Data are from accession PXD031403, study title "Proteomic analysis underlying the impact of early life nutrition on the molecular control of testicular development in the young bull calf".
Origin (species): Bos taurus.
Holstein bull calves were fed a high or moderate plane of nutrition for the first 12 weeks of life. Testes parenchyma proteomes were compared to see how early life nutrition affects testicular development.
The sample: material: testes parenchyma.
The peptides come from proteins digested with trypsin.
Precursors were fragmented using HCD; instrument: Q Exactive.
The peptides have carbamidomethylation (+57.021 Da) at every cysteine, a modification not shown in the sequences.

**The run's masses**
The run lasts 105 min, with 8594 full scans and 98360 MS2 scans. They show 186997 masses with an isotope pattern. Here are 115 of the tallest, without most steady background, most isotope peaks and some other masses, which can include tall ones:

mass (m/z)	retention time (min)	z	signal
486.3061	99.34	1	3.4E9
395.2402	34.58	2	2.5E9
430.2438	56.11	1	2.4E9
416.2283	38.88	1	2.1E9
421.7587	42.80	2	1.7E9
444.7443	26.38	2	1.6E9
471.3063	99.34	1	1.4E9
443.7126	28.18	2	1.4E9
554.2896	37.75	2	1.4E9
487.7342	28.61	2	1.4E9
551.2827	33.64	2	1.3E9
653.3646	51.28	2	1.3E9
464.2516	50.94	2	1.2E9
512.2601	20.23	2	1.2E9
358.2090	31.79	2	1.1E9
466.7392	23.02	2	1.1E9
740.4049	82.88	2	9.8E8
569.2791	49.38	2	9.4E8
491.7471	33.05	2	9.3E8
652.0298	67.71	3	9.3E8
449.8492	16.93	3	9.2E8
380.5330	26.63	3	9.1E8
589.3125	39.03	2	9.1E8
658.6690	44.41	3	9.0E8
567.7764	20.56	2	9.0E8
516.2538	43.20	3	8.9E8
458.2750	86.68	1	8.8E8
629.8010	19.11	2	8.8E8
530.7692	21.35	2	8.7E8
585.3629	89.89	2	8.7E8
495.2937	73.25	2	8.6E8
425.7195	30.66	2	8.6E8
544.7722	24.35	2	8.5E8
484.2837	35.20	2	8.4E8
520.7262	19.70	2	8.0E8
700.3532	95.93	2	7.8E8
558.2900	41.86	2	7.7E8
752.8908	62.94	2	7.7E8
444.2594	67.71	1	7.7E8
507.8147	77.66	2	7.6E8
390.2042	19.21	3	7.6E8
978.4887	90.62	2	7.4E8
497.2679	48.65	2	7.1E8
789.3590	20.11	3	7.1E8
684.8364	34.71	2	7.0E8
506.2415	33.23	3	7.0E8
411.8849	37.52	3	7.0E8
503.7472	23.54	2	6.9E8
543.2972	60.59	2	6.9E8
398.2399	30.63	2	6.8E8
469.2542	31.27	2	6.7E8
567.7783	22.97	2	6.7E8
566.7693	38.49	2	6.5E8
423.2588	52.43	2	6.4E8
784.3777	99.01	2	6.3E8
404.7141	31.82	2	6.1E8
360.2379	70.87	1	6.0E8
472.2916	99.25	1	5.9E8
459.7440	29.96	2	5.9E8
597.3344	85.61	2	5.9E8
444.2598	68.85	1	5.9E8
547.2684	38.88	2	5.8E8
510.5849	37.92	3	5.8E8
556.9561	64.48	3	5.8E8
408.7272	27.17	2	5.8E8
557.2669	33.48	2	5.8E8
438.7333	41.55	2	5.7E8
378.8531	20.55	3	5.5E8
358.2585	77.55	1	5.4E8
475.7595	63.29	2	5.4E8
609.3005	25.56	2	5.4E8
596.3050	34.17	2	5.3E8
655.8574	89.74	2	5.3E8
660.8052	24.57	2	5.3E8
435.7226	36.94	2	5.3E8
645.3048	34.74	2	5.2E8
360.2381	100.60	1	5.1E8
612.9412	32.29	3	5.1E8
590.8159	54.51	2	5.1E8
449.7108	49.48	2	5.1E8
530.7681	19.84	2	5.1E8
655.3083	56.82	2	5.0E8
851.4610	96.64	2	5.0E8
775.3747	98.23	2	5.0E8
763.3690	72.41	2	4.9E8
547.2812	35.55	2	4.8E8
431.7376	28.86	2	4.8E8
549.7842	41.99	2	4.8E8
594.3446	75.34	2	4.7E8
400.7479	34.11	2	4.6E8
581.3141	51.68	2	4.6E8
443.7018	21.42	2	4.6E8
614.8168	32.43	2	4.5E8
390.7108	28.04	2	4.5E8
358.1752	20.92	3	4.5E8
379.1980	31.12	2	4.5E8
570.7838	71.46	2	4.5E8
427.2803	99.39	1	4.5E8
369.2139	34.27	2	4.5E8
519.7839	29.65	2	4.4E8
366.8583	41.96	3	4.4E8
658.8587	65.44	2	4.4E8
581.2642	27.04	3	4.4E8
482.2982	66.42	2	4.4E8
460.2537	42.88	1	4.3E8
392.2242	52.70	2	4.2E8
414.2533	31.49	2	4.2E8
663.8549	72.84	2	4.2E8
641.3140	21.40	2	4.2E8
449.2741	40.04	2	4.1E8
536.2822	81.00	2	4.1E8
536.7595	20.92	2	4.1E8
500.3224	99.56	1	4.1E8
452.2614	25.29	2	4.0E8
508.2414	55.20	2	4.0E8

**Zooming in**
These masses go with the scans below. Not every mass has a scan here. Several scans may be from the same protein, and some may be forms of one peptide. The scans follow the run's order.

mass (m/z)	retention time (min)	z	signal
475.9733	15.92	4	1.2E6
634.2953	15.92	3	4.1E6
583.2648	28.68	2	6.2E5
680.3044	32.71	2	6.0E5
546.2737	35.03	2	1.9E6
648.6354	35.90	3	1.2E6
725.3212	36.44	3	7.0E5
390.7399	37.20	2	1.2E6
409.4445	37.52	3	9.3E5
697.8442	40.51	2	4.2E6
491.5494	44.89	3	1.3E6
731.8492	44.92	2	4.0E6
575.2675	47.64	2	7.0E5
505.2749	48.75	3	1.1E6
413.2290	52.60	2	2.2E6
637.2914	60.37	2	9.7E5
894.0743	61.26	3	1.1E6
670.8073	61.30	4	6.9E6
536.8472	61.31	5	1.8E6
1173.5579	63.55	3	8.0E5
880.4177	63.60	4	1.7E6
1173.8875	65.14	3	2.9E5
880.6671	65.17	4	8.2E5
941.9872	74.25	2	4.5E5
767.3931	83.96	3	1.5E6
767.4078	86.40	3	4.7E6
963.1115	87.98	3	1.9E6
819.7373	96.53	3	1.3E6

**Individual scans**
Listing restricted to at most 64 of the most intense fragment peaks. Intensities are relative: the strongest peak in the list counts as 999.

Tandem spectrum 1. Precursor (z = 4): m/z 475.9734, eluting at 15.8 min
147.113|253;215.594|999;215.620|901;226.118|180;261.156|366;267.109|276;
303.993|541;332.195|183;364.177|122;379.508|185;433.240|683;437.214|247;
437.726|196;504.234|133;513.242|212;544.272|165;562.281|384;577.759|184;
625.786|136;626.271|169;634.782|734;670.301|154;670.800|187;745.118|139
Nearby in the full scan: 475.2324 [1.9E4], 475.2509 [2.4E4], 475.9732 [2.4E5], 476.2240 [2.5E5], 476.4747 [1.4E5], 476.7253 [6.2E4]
Peak annotations: y1 at 147.113, y2 at 261.156, y3 at 332.195, y4 at 433.240, y5 at 562.281, b2 at 267.109, b4 at 437.214, b9^2+ at 513.242, b10^2+ at 577.759, b11^2+ at 634.782, b12^2+ at 670.301, y5-18 at 544.272, b9-18^2+ at 504.234, b11-17^2+ at 626.271, b12^2+ isotope at 670.800
Proposed sequence: HEVAKPEM(+15.99)SENAETANK
Confidence: confident
Source protein: LIM domain and actin binding 1 (LIMA1, E1BDU8)

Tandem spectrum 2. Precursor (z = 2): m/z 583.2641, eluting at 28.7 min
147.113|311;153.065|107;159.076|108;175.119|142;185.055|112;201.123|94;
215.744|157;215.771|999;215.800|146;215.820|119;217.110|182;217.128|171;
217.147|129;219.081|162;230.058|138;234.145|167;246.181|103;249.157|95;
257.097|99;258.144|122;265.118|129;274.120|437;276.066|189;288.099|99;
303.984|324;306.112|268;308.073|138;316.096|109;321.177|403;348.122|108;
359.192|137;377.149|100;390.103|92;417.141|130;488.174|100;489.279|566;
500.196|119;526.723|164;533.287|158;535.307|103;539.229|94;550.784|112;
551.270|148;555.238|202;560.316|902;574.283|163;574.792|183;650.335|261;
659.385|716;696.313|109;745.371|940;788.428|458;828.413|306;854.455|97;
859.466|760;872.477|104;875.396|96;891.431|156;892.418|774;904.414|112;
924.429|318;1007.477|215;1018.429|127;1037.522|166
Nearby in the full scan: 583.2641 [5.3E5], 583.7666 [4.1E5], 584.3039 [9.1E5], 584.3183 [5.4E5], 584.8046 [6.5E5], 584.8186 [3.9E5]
Peak annotations: y1 at 147.113, y2 at 246.181, y5 at 533.287, y7 at 745.371, y8 at 892.418, y9^2+ at 526.723, b2 at 274.120, y5-18^2+ at 258.144, y8-64 at 828.413, b4-18 at 500.196, precursor-64^2+ at 551.270
Proposed sequence: LCM(+15.99)PDASEVK
Confidence: confident
Source protein: phosphoinositide 5-phosphatase (OCRL, A0AAA9U0Y4)

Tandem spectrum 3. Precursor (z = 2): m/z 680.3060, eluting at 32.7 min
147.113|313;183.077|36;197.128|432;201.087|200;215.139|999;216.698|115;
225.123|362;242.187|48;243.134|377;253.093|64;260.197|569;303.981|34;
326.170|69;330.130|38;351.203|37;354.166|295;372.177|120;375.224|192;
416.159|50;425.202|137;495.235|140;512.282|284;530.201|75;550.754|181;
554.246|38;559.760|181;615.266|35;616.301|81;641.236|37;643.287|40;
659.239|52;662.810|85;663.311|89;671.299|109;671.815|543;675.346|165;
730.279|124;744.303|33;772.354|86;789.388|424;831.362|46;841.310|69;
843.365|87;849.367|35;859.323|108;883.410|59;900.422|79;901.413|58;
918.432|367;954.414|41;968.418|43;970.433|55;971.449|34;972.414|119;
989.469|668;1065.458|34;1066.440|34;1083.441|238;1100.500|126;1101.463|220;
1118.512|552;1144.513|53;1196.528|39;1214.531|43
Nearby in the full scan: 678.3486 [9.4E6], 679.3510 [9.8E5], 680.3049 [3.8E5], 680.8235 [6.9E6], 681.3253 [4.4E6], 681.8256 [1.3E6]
Peak annotations: y7 at 883.410, y8 at 970.433, y10 at 1144.513, y5-17 at 616.301, y11-17 at 1214.531, precursor-18^2+ at 671.299
Proposed sequence: QSSSSSYTN(+0.98)ELR
Confidence: unlikely
Source protein: LIM domain and actin binding 1 (LIMA1, E1BDU8), if the peptide is right

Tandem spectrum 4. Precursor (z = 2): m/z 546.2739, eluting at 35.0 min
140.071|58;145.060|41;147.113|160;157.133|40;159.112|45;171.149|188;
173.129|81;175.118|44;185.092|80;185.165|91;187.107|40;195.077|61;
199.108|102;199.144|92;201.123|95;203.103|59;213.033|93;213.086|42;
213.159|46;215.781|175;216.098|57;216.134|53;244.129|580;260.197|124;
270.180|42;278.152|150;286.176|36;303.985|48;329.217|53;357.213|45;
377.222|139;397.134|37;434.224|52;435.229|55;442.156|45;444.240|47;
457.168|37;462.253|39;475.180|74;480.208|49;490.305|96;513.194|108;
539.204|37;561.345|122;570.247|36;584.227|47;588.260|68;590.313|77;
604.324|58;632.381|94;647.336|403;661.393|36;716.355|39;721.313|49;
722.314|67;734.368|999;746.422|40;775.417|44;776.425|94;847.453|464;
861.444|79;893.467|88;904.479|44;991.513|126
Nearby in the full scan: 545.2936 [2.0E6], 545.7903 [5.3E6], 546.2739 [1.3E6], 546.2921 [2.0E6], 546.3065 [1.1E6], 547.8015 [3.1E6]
Peak annotations: y1 at 147.113, y2 at 278.152, y3 at 377.222, y4 at 490.305, y5 at 561.345, y6 at 632.381, y7 at 746.422, y8 at 861.444, b2-18 at 213.086, b4-18 at 442.156, b5-18 at 513.194, b6-18 at 584.227, a2 at 203.103
Proposed sequence: ETDNAAIVMK
Confidence: confident
Source protein: Glia maturation factor gamma (GMFG, Q56JZ9)

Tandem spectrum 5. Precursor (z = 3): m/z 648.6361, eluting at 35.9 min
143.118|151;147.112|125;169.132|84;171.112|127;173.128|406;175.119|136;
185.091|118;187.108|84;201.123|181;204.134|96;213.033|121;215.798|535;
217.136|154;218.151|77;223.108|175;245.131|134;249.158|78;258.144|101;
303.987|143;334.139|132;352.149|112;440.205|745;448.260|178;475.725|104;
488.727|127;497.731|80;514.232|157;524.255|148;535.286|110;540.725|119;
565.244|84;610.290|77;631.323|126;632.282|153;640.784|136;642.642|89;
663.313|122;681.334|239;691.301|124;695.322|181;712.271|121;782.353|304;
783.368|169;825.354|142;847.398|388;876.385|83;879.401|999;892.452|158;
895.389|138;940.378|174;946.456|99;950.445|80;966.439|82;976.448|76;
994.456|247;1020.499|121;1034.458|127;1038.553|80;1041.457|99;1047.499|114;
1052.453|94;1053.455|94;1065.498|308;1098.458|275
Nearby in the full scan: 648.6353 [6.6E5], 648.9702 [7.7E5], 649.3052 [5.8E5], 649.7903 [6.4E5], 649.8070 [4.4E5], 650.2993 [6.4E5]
Peak annotations: y1 at 147.112, y2 at 204.134, y4 at 448.260, y5 at 535.286, y6 at 695.322, y7 at 782.353, y8 at 879.401, y8^2+ at 440.205, y9 at 950.445, y9^2+ at 475.725, y12^2+ at 632.282, b2 at 171.112, b3 at 258.144, b7 at 610.290, b8 at 681.334, b11 at 994.456, b11^2+ at 497.731, b12 at 1065.498, y2-17 at 187.108, b8-18 at 663.313, b10-18 at 847.398, b11-18 at 976.448, b11-18^2+ at 488.727, b12-18 at 1047.499, b12-18^2+ at 524.255, a2 at 143.118, precursor-18^3+ at 642.642, int. PS at 185.091
Proposed sequence: VASGAHSAPSEAPSCSPFGK
Confidence: confident
Source protein: 55 kDa erythrocyte membrane protein (MPP1, Q17QN6)

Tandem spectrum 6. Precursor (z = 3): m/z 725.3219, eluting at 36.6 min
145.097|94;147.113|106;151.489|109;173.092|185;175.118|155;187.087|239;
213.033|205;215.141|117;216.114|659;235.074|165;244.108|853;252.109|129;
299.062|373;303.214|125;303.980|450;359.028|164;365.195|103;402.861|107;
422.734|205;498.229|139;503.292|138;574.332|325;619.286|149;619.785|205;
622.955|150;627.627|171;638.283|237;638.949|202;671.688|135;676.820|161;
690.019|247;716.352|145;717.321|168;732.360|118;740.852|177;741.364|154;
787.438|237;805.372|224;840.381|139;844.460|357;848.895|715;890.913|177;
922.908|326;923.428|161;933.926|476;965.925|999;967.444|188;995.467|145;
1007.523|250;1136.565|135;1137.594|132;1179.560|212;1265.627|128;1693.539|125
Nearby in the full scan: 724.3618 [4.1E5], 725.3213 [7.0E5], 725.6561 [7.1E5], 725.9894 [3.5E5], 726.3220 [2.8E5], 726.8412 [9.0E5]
Peak annotations: y1 at 147.113, y2 at 303.214, y4 at 503.292, y5 at 574.332, y8 at 787.438, y9 at 844.460, y9^2+ at 422.734, y10 at 1007.523, y11 at 1136.565, y13^2+ at 676.820, y14^2+ at 740.852, y15^2+ at 805.372, y16^2+ at 848.895, y18^2+ at 965.925, b2 at 244.108, y16-17^2+ at 840.381, y18-64^2+ at 933.926, a2 at 216.114, int. SM(+15.99) at 235.074
Proposed sequence: GWSM(+15.99)SEQSEEYGGGVAAERK
Confidence: confident
Source protein: LIM domain and actin binding 1 (LIMA1, E1BDU8)

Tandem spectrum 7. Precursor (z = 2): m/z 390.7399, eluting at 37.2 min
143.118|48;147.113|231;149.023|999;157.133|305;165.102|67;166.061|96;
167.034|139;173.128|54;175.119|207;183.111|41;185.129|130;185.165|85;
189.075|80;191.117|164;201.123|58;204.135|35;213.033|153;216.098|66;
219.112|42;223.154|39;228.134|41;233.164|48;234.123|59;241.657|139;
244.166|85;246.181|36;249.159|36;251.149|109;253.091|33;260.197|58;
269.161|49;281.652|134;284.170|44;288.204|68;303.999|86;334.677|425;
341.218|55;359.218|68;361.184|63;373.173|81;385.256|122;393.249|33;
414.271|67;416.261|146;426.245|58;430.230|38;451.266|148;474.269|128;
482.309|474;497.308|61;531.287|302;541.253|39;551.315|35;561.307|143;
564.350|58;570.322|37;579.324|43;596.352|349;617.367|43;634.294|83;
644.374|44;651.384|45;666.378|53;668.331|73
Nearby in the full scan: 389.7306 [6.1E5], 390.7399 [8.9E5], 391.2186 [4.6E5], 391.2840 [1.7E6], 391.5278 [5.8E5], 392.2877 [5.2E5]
Peak annotations: y1 at 175.119, y2 at 288.204, y3 at 385.256, y4 at 482.309, y4^2+ at 241.657, y5 at 596.352, b2 at 185.129, y5-17 at 579.324, a2 at 157.133
Proposed sequence: ALNPPIR
Confidence: confident
Source protein: LIM domain and actin binding 1 (LIMA1, E1BDU8)

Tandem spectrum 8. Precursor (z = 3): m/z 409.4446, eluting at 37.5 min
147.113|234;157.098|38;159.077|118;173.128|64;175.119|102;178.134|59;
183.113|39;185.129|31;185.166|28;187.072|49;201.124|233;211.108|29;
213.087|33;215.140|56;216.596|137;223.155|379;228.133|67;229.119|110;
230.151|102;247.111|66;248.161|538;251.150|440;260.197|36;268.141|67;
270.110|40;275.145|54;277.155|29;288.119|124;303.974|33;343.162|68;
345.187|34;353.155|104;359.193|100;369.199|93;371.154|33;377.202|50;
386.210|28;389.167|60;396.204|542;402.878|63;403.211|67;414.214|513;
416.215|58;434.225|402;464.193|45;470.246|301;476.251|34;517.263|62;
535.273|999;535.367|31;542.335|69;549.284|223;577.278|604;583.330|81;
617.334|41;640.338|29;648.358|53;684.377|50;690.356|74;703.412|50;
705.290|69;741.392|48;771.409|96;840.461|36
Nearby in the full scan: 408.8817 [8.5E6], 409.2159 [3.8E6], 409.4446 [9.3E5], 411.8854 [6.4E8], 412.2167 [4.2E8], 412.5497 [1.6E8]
Peak annotations: none
Proposed sequence: not identified

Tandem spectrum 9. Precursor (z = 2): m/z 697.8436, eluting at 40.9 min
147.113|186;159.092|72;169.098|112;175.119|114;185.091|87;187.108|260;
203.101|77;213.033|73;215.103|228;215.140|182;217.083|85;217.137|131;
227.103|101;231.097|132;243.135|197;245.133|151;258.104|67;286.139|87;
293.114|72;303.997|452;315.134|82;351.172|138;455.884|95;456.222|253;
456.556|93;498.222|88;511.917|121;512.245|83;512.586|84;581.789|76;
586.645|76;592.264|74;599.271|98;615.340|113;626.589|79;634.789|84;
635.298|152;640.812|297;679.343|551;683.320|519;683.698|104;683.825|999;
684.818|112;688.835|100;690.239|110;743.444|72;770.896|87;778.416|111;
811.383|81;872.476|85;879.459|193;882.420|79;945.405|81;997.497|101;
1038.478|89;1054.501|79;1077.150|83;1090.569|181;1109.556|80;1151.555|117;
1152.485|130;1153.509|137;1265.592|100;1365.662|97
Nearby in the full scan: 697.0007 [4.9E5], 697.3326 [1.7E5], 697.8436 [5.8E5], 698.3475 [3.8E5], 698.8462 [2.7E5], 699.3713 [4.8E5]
Peak annotations: y1 at 147.113, y3 at 351.172, y7 at 679.343, y8 at 778.416, y9 at 879.459, y11 at 1109.556, b2 at 215.103, b3 at 286.139, y12-18^2+ at 581.789, b5-18 at 498.222, b6-18 at 599.271, a2 at 187.108, precursor-18^2+ at 688.835
Proposed sequence: DVATETVGTGIM(+15.99)GK
Confidence: confident
Source protein: phosphoinositide 5-phosphatase (OCRL, A0AAA9U0Y4)

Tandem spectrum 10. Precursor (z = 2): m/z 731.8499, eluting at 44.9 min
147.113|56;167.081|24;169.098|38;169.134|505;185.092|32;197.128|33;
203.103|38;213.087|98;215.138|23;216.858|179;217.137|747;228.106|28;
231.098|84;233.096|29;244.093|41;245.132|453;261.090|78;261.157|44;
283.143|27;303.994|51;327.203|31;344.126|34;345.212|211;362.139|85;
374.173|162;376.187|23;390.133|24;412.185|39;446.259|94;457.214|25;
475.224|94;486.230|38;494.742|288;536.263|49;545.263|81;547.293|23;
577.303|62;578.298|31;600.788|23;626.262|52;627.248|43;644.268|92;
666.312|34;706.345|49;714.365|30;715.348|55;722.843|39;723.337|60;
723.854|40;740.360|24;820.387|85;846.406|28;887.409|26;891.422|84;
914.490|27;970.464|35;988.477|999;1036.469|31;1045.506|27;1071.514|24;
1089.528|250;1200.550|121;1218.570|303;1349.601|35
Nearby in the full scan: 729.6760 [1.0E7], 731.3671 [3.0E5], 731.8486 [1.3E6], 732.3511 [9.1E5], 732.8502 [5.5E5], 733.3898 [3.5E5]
Peak annotations: y1 at 147.113, y3 at 345.212, y4 at 446.259, y5 at 577.303, y6 at 706.345, y7 at 820.387, y8 at 891.422, y9 at 988.477, y9^2+ at 494.742, y10 at 1089.528, y10^2+ at 545.263, y11 at 1218.570, y12 at 1349.601, b2 at 245.132, b3 at 374.173, b4 at 475.224, y3-18 at 327.203, y9-18 at 970.464, y9-17^2+ at 486.230, y10-18 at 1071.514, y10-18^2+ at 536.263, y11-18 at 1200.550, y11-18^2+ at 600.788, y12-18^2+ at 666.312, b4-18 at 457.214, a2 at 217.137, precursor-18^2+ at 722.843, precursor-17^2+ at 723.337, int. PA at 169.098, int. ET-28 at 203.103, int. ET-18 at 213.087, int. ET at 231.098, int. MT at 233.096, int. NE at 244.093, int. ME at 261.090, int. PAN at 283.143, int. MET-18 at 344.126, int. MET at 362.139, int. PANE at 412.185, int. PANEMT at 644.268
Proposed sequence: LMETPANEMTPTK
Confidence: confident
Source protein: Cytosol aminopeptidase (LAP3, P00727)

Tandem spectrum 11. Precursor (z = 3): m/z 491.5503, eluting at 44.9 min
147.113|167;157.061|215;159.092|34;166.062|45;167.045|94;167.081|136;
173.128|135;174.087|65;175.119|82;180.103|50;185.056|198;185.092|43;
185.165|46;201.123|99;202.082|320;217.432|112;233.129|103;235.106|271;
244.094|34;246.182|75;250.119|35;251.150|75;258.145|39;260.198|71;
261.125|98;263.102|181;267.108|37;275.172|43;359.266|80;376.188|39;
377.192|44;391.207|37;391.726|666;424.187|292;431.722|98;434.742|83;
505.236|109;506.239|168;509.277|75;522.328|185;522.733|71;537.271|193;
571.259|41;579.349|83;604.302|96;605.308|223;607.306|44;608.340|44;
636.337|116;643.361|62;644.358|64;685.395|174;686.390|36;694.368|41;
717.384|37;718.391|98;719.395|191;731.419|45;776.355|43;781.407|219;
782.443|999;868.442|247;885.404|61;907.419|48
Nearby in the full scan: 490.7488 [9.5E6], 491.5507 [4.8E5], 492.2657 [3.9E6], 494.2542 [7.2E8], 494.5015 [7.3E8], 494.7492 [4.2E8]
Peak annotations: y1 at 147.113, y2 at 275.172, y6 at 776.355, y8^2+ at 522.733, y9^2+ at 571.259, y2-17 at 258.145, immonium W at 159.092
Proposed sequence: EMAPHMAEWDQK
Confidence: probable
Source protein: Isobutyryl-CoA dehydrogenase, mitochondrial (ACAD8, Q0NXR6)
Likely co-fragmented peptide: SNPYYIVK, charge 2, m/z 492.26; its peaks: b2 at 202.082, y2 at 246.182, y3 at 359.266, y4 at 522.328, y5 at 685.395, y6 at 782.443

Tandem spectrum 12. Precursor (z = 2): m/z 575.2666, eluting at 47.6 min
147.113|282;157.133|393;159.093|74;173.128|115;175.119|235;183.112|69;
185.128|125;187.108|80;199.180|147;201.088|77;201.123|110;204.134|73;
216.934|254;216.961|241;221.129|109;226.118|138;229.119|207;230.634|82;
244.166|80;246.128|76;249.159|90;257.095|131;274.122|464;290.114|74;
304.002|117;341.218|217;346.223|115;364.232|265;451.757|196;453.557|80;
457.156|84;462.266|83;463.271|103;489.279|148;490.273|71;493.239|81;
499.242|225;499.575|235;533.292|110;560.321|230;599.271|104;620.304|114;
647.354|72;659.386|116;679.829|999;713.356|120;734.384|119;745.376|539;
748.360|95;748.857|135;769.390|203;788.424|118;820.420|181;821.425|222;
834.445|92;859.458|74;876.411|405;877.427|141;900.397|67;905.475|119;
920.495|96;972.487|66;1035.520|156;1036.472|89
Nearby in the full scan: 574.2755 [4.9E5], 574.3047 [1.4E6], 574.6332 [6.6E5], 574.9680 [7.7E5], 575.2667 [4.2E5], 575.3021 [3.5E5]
Against scan 2, this peptide measures about 15.99 Da lighter. Recurring here: that scan's b2, y1, y5 and y7. Moved by the same mass: that scan's y8 to 876.411.
Peak annotations: y1 at 147.113, y5 at 533.292, y7 at 745.376, y8 at 876.411, b2 at 274.122, a2 at 246.128
Proposed sequence: LCMPDASEVK
Confidence: probable
Source protein: phosphoinositide 5-phosphatase (OCRL, A0AAA9U0Y4)

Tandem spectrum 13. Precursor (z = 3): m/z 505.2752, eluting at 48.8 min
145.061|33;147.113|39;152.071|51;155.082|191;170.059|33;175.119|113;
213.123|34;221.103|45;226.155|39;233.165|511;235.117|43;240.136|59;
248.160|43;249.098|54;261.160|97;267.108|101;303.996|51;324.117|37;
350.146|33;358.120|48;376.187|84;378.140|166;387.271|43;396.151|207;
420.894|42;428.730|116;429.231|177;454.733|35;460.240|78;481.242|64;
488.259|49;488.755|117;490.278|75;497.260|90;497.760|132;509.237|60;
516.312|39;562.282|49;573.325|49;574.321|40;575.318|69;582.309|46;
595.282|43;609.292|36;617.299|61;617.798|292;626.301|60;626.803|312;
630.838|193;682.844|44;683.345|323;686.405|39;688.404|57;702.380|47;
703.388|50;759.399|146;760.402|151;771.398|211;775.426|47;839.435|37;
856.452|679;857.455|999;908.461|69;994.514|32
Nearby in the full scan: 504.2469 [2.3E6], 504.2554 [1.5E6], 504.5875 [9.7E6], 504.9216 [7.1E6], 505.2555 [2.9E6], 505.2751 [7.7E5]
Peak annotations: y1 at 175.119, y7 at 771.398, y8 at 908.461, y8^2+ at 454.733, y11^2+ at 582.309, y12^2+ at 630.838, y12^3+ at 420.894, b2 at 155.082, a3 at 226.155
Proposed sequence: GPVPAALHPEEVAAR
Confidence: probable
Source protein: Ribonucleoprotein PTB-binding 1 (RAVER2, F1N2C2)

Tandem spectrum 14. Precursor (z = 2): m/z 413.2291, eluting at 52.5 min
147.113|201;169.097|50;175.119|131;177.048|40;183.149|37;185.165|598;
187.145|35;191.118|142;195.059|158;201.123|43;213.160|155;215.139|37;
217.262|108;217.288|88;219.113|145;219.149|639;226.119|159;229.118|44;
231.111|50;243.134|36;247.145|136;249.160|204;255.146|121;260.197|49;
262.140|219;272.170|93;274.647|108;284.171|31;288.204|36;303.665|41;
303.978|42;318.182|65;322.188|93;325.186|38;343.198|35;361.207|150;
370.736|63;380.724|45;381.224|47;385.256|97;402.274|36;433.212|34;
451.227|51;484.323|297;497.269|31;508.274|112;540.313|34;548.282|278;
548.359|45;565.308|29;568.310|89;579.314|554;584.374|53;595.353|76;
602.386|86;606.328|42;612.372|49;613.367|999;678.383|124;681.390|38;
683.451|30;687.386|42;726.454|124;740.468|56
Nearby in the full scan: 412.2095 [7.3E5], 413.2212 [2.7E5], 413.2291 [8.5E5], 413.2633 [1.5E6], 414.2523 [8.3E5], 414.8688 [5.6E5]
Peak annotations: y1 at 147.113, y2 at 262.140, y5 at 579.314, y6 at 678.383, b2 at 247.145, a2 at 219.149, int. GFL at 318.182, int. GFLD at 433.212
Proposed sequence: FVGFLDK
Confidence: probable
Source protein: Uncharacterized protein C1orf141 homolog (Q2KIL1)

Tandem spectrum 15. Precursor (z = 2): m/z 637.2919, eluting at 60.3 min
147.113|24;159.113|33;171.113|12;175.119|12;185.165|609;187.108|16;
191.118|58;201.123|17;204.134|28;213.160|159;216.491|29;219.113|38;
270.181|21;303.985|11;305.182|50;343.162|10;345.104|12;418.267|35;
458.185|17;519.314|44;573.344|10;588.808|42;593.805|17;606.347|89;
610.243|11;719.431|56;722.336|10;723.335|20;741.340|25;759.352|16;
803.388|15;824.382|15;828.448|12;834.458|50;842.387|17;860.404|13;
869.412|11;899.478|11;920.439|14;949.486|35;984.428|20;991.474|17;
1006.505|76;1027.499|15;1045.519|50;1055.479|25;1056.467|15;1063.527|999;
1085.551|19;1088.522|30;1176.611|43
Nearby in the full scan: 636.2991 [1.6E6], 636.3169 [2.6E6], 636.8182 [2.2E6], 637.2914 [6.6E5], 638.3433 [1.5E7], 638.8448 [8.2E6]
Peak annotations: y1 at 147.113, y6 at 722.336, y7 at 869.412, y8 at 984.428, y9 at 1055.479, b2 at 219.113, y8-64 at 920.439, y9-64 at 991.474, a2 at 191.118
Proposed sequence: AFADFM(+15.99)EGEIK
Confidence: probable
Source protein: phosphoinositide 5-phosphatase (OCRL, A0AAA9U0Y4)

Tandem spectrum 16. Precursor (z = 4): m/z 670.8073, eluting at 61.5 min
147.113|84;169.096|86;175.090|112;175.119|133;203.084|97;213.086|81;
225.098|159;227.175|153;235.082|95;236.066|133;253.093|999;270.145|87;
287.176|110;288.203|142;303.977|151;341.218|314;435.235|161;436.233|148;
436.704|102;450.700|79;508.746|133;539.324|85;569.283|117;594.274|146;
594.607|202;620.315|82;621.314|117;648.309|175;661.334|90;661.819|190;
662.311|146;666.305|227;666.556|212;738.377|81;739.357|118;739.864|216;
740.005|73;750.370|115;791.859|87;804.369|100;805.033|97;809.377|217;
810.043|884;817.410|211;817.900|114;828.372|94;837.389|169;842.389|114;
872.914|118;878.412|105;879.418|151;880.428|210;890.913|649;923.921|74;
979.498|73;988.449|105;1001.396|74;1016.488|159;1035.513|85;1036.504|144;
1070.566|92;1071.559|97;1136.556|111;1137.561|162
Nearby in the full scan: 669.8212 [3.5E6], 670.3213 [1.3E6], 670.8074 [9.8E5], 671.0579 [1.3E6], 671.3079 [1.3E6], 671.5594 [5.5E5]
Peak annotations: y1 at 175.119, y2 at 288.203, y4^2+ at 287.176, y13^2+ at 791.859, y14^2+ at 842.389, y15^2+ at 890.913, y15^3+ at 594.274, y19^3+ at 739.357, y21^3+ at 810.043, b2 at 253.093, b8^2+ at 450.700, b2-18 at 235.082, a2 at 225.098, precursor-18^4+ at 666.305, precursor-17^4+ at 666.556, int. PDLQGH at 648.309, y15^3+ isotope at 594.607
Proposed sequence: DHPDLQGHPTDEMFESVGDRELR
Confidence: probable
Source protein: Lectin, mannose binding 1 (LMAN1, F1ME46)

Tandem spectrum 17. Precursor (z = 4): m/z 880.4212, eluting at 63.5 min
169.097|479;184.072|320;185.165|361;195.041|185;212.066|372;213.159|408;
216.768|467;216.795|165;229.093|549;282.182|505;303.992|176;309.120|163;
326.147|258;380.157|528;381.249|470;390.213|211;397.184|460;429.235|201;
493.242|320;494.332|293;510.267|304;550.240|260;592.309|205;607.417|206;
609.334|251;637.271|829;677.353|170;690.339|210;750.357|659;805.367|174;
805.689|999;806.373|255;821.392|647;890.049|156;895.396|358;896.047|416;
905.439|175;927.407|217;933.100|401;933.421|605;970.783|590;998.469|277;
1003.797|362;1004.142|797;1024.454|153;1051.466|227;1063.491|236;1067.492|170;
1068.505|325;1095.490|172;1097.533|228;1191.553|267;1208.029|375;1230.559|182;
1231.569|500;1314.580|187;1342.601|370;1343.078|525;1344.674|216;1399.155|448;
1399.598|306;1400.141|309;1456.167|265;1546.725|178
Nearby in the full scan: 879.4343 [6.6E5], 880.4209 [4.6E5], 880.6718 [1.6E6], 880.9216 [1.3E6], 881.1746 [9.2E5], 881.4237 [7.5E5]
Peak annotations: y4 at 550.240, y5 at 637.271, y6 at 750.357, y7 at 821.392, y9 at 1063.491, y11 at 1191.553, y24^2+ at 1342.601, y24^3+ at 895.396, y25^3+ at 933.100, y26^3+ at 970.783, y27^3+ at 1003.797, y30^3+ at 1097.533, b2 at 229.093, b3 at 326.147, b4 at 397.184, b5 at 510.267, b6 at 609.334, b2-17 at 212.066, b3-17 at 309.120, b4-17 at 380.157, b5-17 at 493.242, b6-17 at 592.309, int. PAI at 282.182, int. PAIV at 381.249, int. PAIVI at 494.332, int. PAIVII at 607.417
Proposed sequence: NNPAIVIIGNNGQIHYDHQNDGANQALSSCQR
Confidence: probable
Source protein: Lectin, mannose binding 1 (LMAN1, F1ME46)
Likely co-fragmented peptide: VITDVYYVDGTEVER, charge 2, m/z 879.43; its peaks: b2 at 213.159, b4 at 429.235, y6 at 690.339, y7 at 805.367, y10 at 1230.559

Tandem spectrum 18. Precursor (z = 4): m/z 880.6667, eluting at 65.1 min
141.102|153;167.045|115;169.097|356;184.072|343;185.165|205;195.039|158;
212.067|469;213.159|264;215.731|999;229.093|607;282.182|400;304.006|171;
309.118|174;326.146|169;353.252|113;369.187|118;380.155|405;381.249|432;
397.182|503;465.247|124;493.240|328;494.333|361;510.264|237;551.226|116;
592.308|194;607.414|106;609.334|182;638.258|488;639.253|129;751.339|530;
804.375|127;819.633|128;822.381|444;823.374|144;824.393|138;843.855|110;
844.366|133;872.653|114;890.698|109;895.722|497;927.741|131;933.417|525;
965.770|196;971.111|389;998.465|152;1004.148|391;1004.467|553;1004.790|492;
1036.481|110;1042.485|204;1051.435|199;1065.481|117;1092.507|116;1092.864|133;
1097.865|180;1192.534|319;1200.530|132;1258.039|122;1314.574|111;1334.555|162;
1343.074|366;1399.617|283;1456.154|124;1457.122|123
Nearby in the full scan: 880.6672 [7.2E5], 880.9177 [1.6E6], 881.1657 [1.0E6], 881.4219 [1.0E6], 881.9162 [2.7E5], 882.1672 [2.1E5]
Relative to scan 17, the neutral mass is about 0.98 Da heavier. The peaks in common include scan 17's b2, b3, b4, b5 and b6. Shifted by that mass: that scan's y4 to 551.226, y5 to 638.258, y6 to 751.339, y7 to 822.381, y11 to 1192.534.
Peak annotations: y4 at 551.226, y5 at 638.258, y6 at 751.339, y7 at 822.381, y11 at 1192.534, y15^2+ at 843.855, y18^2+ at 1051.435, y21^2+ at 1200.530, y23^2+ at 1314.574, y24^2+ at 1343.074, y24^3+ at 895.722, y25^2+ at 1399.617, y25^3+ at 933.417, y26^2+ at 1456.154, y26^3+ at 971.111, y27^3+ at 1004.148, y30^3+ at 1097.865, b2 at 229.093, b3 at 326.146, b4 at 397.182, b5 at 510.264, b6 at 609.334, y7-18 at 804.375, y24-17^2+ at 1334.555, b2-17 at 212.067, b3-17 at 309.118, b4-17 at 380.155, b5-17 at 493.240, b6-17 at 592.308, a4 at 369.187, int. PA-28 at 141.102, int. PA at 169.097, int. IV-28 at 185.165, int. IV at 213.159, int. PAI at 282.182, int. PAIV at 381.249, int. PAIVI at 494.333, int. PAIVII at 607.414
Proposed sequence: NNPAIVIIGNNGQIHYDHQNDGANQALSSCQ(+0.98)R
Confidence: probable
Source protein: Lectin, mannose binding 1 (LMAN1, F1ME46)

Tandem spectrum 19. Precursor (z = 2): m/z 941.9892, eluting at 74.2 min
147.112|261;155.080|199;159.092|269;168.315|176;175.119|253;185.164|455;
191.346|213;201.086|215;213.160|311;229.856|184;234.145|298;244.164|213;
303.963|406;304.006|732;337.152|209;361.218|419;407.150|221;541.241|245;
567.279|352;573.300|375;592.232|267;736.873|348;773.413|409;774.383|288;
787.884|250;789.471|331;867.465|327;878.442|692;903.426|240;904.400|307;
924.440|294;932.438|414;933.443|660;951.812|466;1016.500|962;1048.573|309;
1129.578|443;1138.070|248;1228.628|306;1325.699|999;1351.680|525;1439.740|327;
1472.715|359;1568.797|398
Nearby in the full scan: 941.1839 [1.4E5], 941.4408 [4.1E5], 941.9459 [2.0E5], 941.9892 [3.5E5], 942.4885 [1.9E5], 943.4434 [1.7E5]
Peak annotations: y1 at 175.119, y3 at 361.218, y5 at 573.300, y7 at 773.413, y10 at 1016.500, y11 at 1129.578, y13 at 1325.699, y14 at 1439.740, y15 at 1568.797, b7 at 867.465, b4-17 at 541.241, immonium W at 159.092
Proposed sequence: KWENPVLGADSLPDSVR
Confidence: confident
Source protein: LIM domain and actin binding 1 (LIMA1, E1BDU8)

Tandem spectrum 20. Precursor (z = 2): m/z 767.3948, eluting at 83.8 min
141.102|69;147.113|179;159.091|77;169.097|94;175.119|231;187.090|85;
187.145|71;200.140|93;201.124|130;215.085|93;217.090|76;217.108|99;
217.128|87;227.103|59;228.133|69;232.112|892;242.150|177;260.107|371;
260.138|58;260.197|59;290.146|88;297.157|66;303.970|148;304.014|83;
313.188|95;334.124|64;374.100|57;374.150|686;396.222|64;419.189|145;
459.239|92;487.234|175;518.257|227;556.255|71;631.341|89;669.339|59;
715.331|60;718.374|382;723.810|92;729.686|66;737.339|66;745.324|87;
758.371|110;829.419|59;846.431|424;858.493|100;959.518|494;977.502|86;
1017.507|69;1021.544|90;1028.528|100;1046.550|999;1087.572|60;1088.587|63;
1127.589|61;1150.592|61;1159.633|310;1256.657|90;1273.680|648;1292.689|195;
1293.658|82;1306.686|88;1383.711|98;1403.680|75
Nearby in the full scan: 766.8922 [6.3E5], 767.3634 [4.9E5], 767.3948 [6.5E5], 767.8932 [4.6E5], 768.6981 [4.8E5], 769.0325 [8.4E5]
Peak annotations: none
Proposed sequence: unidentified

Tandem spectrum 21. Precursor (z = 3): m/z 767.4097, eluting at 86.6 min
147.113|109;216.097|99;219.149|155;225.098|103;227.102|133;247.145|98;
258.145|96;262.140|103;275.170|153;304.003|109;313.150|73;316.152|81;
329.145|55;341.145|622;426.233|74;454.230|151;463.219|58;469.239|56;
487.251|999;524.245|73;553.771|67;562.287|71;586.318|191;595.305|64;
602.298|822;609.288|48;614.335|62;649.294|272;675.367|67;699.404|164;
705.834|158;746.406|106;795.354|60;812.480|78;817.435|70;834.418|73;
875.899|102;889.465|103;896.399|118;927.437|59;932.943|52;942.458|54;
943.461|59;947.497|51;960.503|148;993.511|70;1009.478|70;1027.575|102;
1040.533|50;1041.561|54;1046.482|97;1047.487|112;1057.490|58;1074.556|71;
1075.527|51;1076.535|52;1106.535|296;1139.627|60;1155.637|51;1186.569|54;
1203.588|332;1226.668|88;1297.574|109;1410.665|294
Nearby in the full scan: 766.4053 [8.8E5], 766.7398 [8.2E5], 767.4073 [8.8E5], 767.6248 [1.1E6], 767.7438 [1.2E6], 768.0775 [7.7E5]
Peak annotations: y1 at 147.113, y2 at 275.170, y4 at 487.251, y5 at 586.318, y6 at 699.404, y7 at 812.480, y9 at 1027.575, y10 at 1155.637, y11 at 1226.668, b2 at 247.145, b4 at 463.219, b5 at 562.287, b6 at 675.367, b7 at 746.406, b8 at 817.435, b10 at 1074.556, y2-17 at 258.145, y4-18 at 469.239, a2 at 219.149, int. VSE at 316.152, int. AQE at 329.145, int. PDQ at 341.145
Proposed sequence: FVSEVLAAQEAQSQLLVPDQK
Confidence: confident
Source protein: phosphoinositide 5-phosphatase (OCRL, A0AAA9U0Y4)

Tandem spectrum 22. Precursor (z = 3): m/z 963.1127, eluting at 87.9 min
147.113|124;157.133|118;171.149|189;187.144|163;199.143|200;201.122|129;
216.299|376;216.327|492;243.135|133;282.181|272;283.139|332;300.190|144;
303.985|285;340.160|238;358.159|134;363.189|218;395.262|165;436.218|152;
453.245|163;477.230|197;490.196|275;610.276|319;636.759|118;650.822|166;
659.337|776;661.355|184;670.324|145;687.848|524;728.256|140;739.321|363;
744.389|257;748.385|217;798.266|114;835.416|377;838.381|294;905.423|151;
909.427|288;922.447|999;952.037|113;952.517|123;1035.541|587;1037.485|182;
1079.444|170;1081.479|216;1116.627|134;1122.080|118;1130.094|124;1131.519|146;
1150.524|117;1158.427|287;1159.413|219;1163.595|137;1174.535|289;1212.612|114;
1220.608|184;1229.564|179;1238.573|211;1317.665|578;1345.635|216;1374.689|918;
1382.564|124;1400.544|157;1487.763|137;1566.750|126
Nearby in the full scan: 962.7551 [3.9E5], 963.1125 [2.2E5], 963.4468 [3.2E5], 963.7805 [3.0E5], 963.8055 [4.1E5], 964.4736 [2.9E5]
Peak annotations: y1 at 147.113, y3 at 363.189, y4 at 477.230, y6 at 661.355, y7 at 748.385, y8 at 835.416, y9 at 922.447, y10 at 1035.541, y11 at 1163.595, y12 at 1220.608, y13 at 1317.665, y13^2+ at 659.337, y14 at 1374.689, y14^2+ at 687.848, y15 at 1487.763, y15^2+ at 744.389, b6 at 728.256, b10 at 1158.427, b12 at 1400.544, y9-17 at 905.423, y13-17^2+ at 650.822, b7-17 at 798.266, int. SL at 201.122, int. LE at 243.135, int. PGQ at 283.139, int. GPGQ at 340.160, int. DLE at 358.159
Proposed sequence: M(+15.99)SENSYSLDDLEIGPGQLSSSALNSEK
Confidence: confident
Source protein: LIM domain and actin binding 1 (LIMA1, E1BDU8)
Likely co-fragmented peptide: CTLDPDTFEPTDNLTEQAVEFCQR, charge 3, m/z 962.76; its peaks: b4 at 490.196, y4 at 610.276, y5 at 739.321, y7 at 909.427, y8 at 1037.485

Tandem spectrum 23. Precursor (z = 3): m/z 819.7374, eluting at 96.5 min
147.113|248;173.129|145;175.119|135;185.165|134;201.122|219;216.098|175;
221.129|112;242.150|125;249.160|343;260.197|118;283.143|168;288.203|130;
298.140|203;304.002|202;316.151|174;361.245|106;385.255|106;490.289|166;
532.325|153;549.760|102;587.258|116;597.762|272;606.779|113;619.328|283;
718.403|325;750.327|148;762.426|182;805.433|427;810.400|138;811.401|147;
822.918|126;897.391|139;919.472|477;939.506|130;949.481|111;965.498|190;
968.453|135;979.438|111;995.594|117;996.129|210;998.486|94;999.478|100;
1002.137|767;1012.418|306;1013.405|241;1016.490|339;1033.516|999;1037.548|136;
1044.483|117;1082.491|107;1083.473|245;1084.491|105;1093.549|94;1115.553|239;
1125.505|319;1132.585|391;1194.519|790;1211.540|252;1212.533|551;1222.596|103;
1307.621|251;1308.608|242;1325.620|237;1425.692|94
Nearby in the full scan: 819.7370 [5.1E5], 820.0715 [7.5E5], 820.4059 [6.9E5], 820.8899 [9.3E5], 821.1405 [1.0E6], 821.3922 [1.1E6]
Peak annotations: y1 at 147.113, y2 at 260.197, y3 at 361.245, y4 at 490.289, y5 at 619.328, y6 at 718.403, y7 at 805.433, y8 at 919.472, y9 at 1033.516, y10 at 1132.585, b2 at 216.098, b5 at 587.258, b6 at 750.327, b7 at 897.391, b8 at 1012.418, b9 at 1125.505, b10 at 1212.533, b11 at 1325.620, y9-17 at 1016.490, y10-17 at 1115.553, b10-18 at 1194.519, b10-18^2+ at 597.762, b11-18 at 1307.621, int. LS-28 at 173.129, int. LS at 201.122, int. DLS-18 at 298.140, int. DLS at 316.151
Proposed sequence: SQYAHYFDLSLVNNSVEETLK
Confidence: confident
Source protein: 55 kDa erythrocyte membrane protein (MPP1, Q17QN6)

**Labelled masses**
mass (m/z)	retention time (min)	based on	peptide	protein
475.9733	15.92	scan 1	HEVAKPEM(+15.99)SENAETANK	LIMA1
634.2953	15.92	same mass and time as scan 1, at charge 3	HEVAKPEM(+15.99)SENAETANK	LIMA1
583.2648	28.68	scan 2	LCM(+15.99)PDASEVK	OCRL
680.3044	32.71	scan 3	QSSSSSYTN(+0.98)ELR (only a guess)	LIMA1, if the peptide is right
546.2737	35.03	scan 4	ETDNAAIVMK	GMFG
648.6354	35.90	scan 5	VASGAHSAPSEAPSCSPFGK	MPP1
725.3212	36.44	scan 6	GWSM(+15.99)SEQSEEYGGGVAAERK	LIMA1
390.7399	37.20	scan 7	ALNPPIR	LIMA1
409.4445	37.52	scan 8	no label	-
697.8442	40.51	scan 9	DVATETVGTGIM(+15.99)GK	OCRL
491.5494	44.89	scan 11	EMAPHMAEWDQK	ACAD8
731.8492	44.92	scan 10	LMETPANEMTPTK	LAP3
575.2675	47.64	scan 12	LCMPDASEVK	OCRL
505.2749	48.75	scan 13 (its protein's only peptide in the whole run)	GPVPAALHPEEVAAR	RAVER2 (rests on one peptide)
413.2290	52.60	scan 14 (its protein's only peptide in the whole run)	FVGFLDK	Uncharacterized protein C1orf141 homolog (Q2KIL1) (rests on one peptide)
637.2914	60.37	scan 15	AFADFM(+15.99)EGEIK	OCRL
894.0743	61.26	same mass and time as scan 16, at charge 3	DHPDLQGHPTDEMFESVGDRELR	LMAN1
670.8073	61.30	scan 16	DHPDLQGHPTDEMFESVGDRELR	LMAN1
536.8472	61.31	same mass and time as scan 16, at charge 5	DHPDLQGHPTDEMFESVGDRELR	LMAN1
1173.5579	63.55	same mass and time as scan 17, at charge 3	NNPAIVIIGNNGQIHYDHQNDGANQALSSCQR	LMAN1
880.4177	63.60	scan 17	NNPAIVIIGNNGQIHYDHQNDGANQALSSCQR	LMAN1
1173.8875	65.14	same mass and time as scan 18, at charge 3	NNPAIVIIGNNGQIHYDHQNDGANQALSSCQ(+0.98)R	LMAN1
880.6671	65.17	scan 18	NNPAIVIIGNNGQIHYDHQNDGANQALSSCQ(+0.98)R	LMAN1
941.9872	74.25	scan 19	KWENPVLGADSLPDSVR	LIMA1
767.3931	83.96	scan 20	no label	-
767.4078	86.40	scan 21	FVSEVLAAQEAQSQLLVPDQK	OCRL
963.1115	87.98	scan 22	M(+15.99)SENSYSLDDLEIGPGQLSSSALNSEK	LIMA1
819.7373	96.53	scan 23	SQYAHYFDLSLVNNSVEETLK	MPP1

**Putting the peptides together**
- Scans 1, 6, 7, 19 and 22: 5 peptides of LIM domain and actin binding 1 (LIMA1, E1BDU8). These scans cover residues 75-91, 170-186, 224-250, 608-614 and 616-635 of its 761 residues. Scan 3 may belong here too.
- Scans 2, 9, 12, 15 and 21: 4 peptides of phosphoinositide 5-phosphatase (OCRL, A0AAA9U0Y4). These scans cover residues 107-127, 338-351, 427-436 and 462-472 of its 893 residues.
- Scans 5 and 23: 2 peptides of 55 kDa erythrocyte membrane protein (MPP1, Q17QN6). These scans cover residues 228-247 and 424-444 of its 466 residues.
- Scans 16, 17 and 18: 2 peptides of Lectin, mannose binding 1 (LMAN1, F1ME46). These scans cover residues 219-250 and 368-390 of its 568 residues.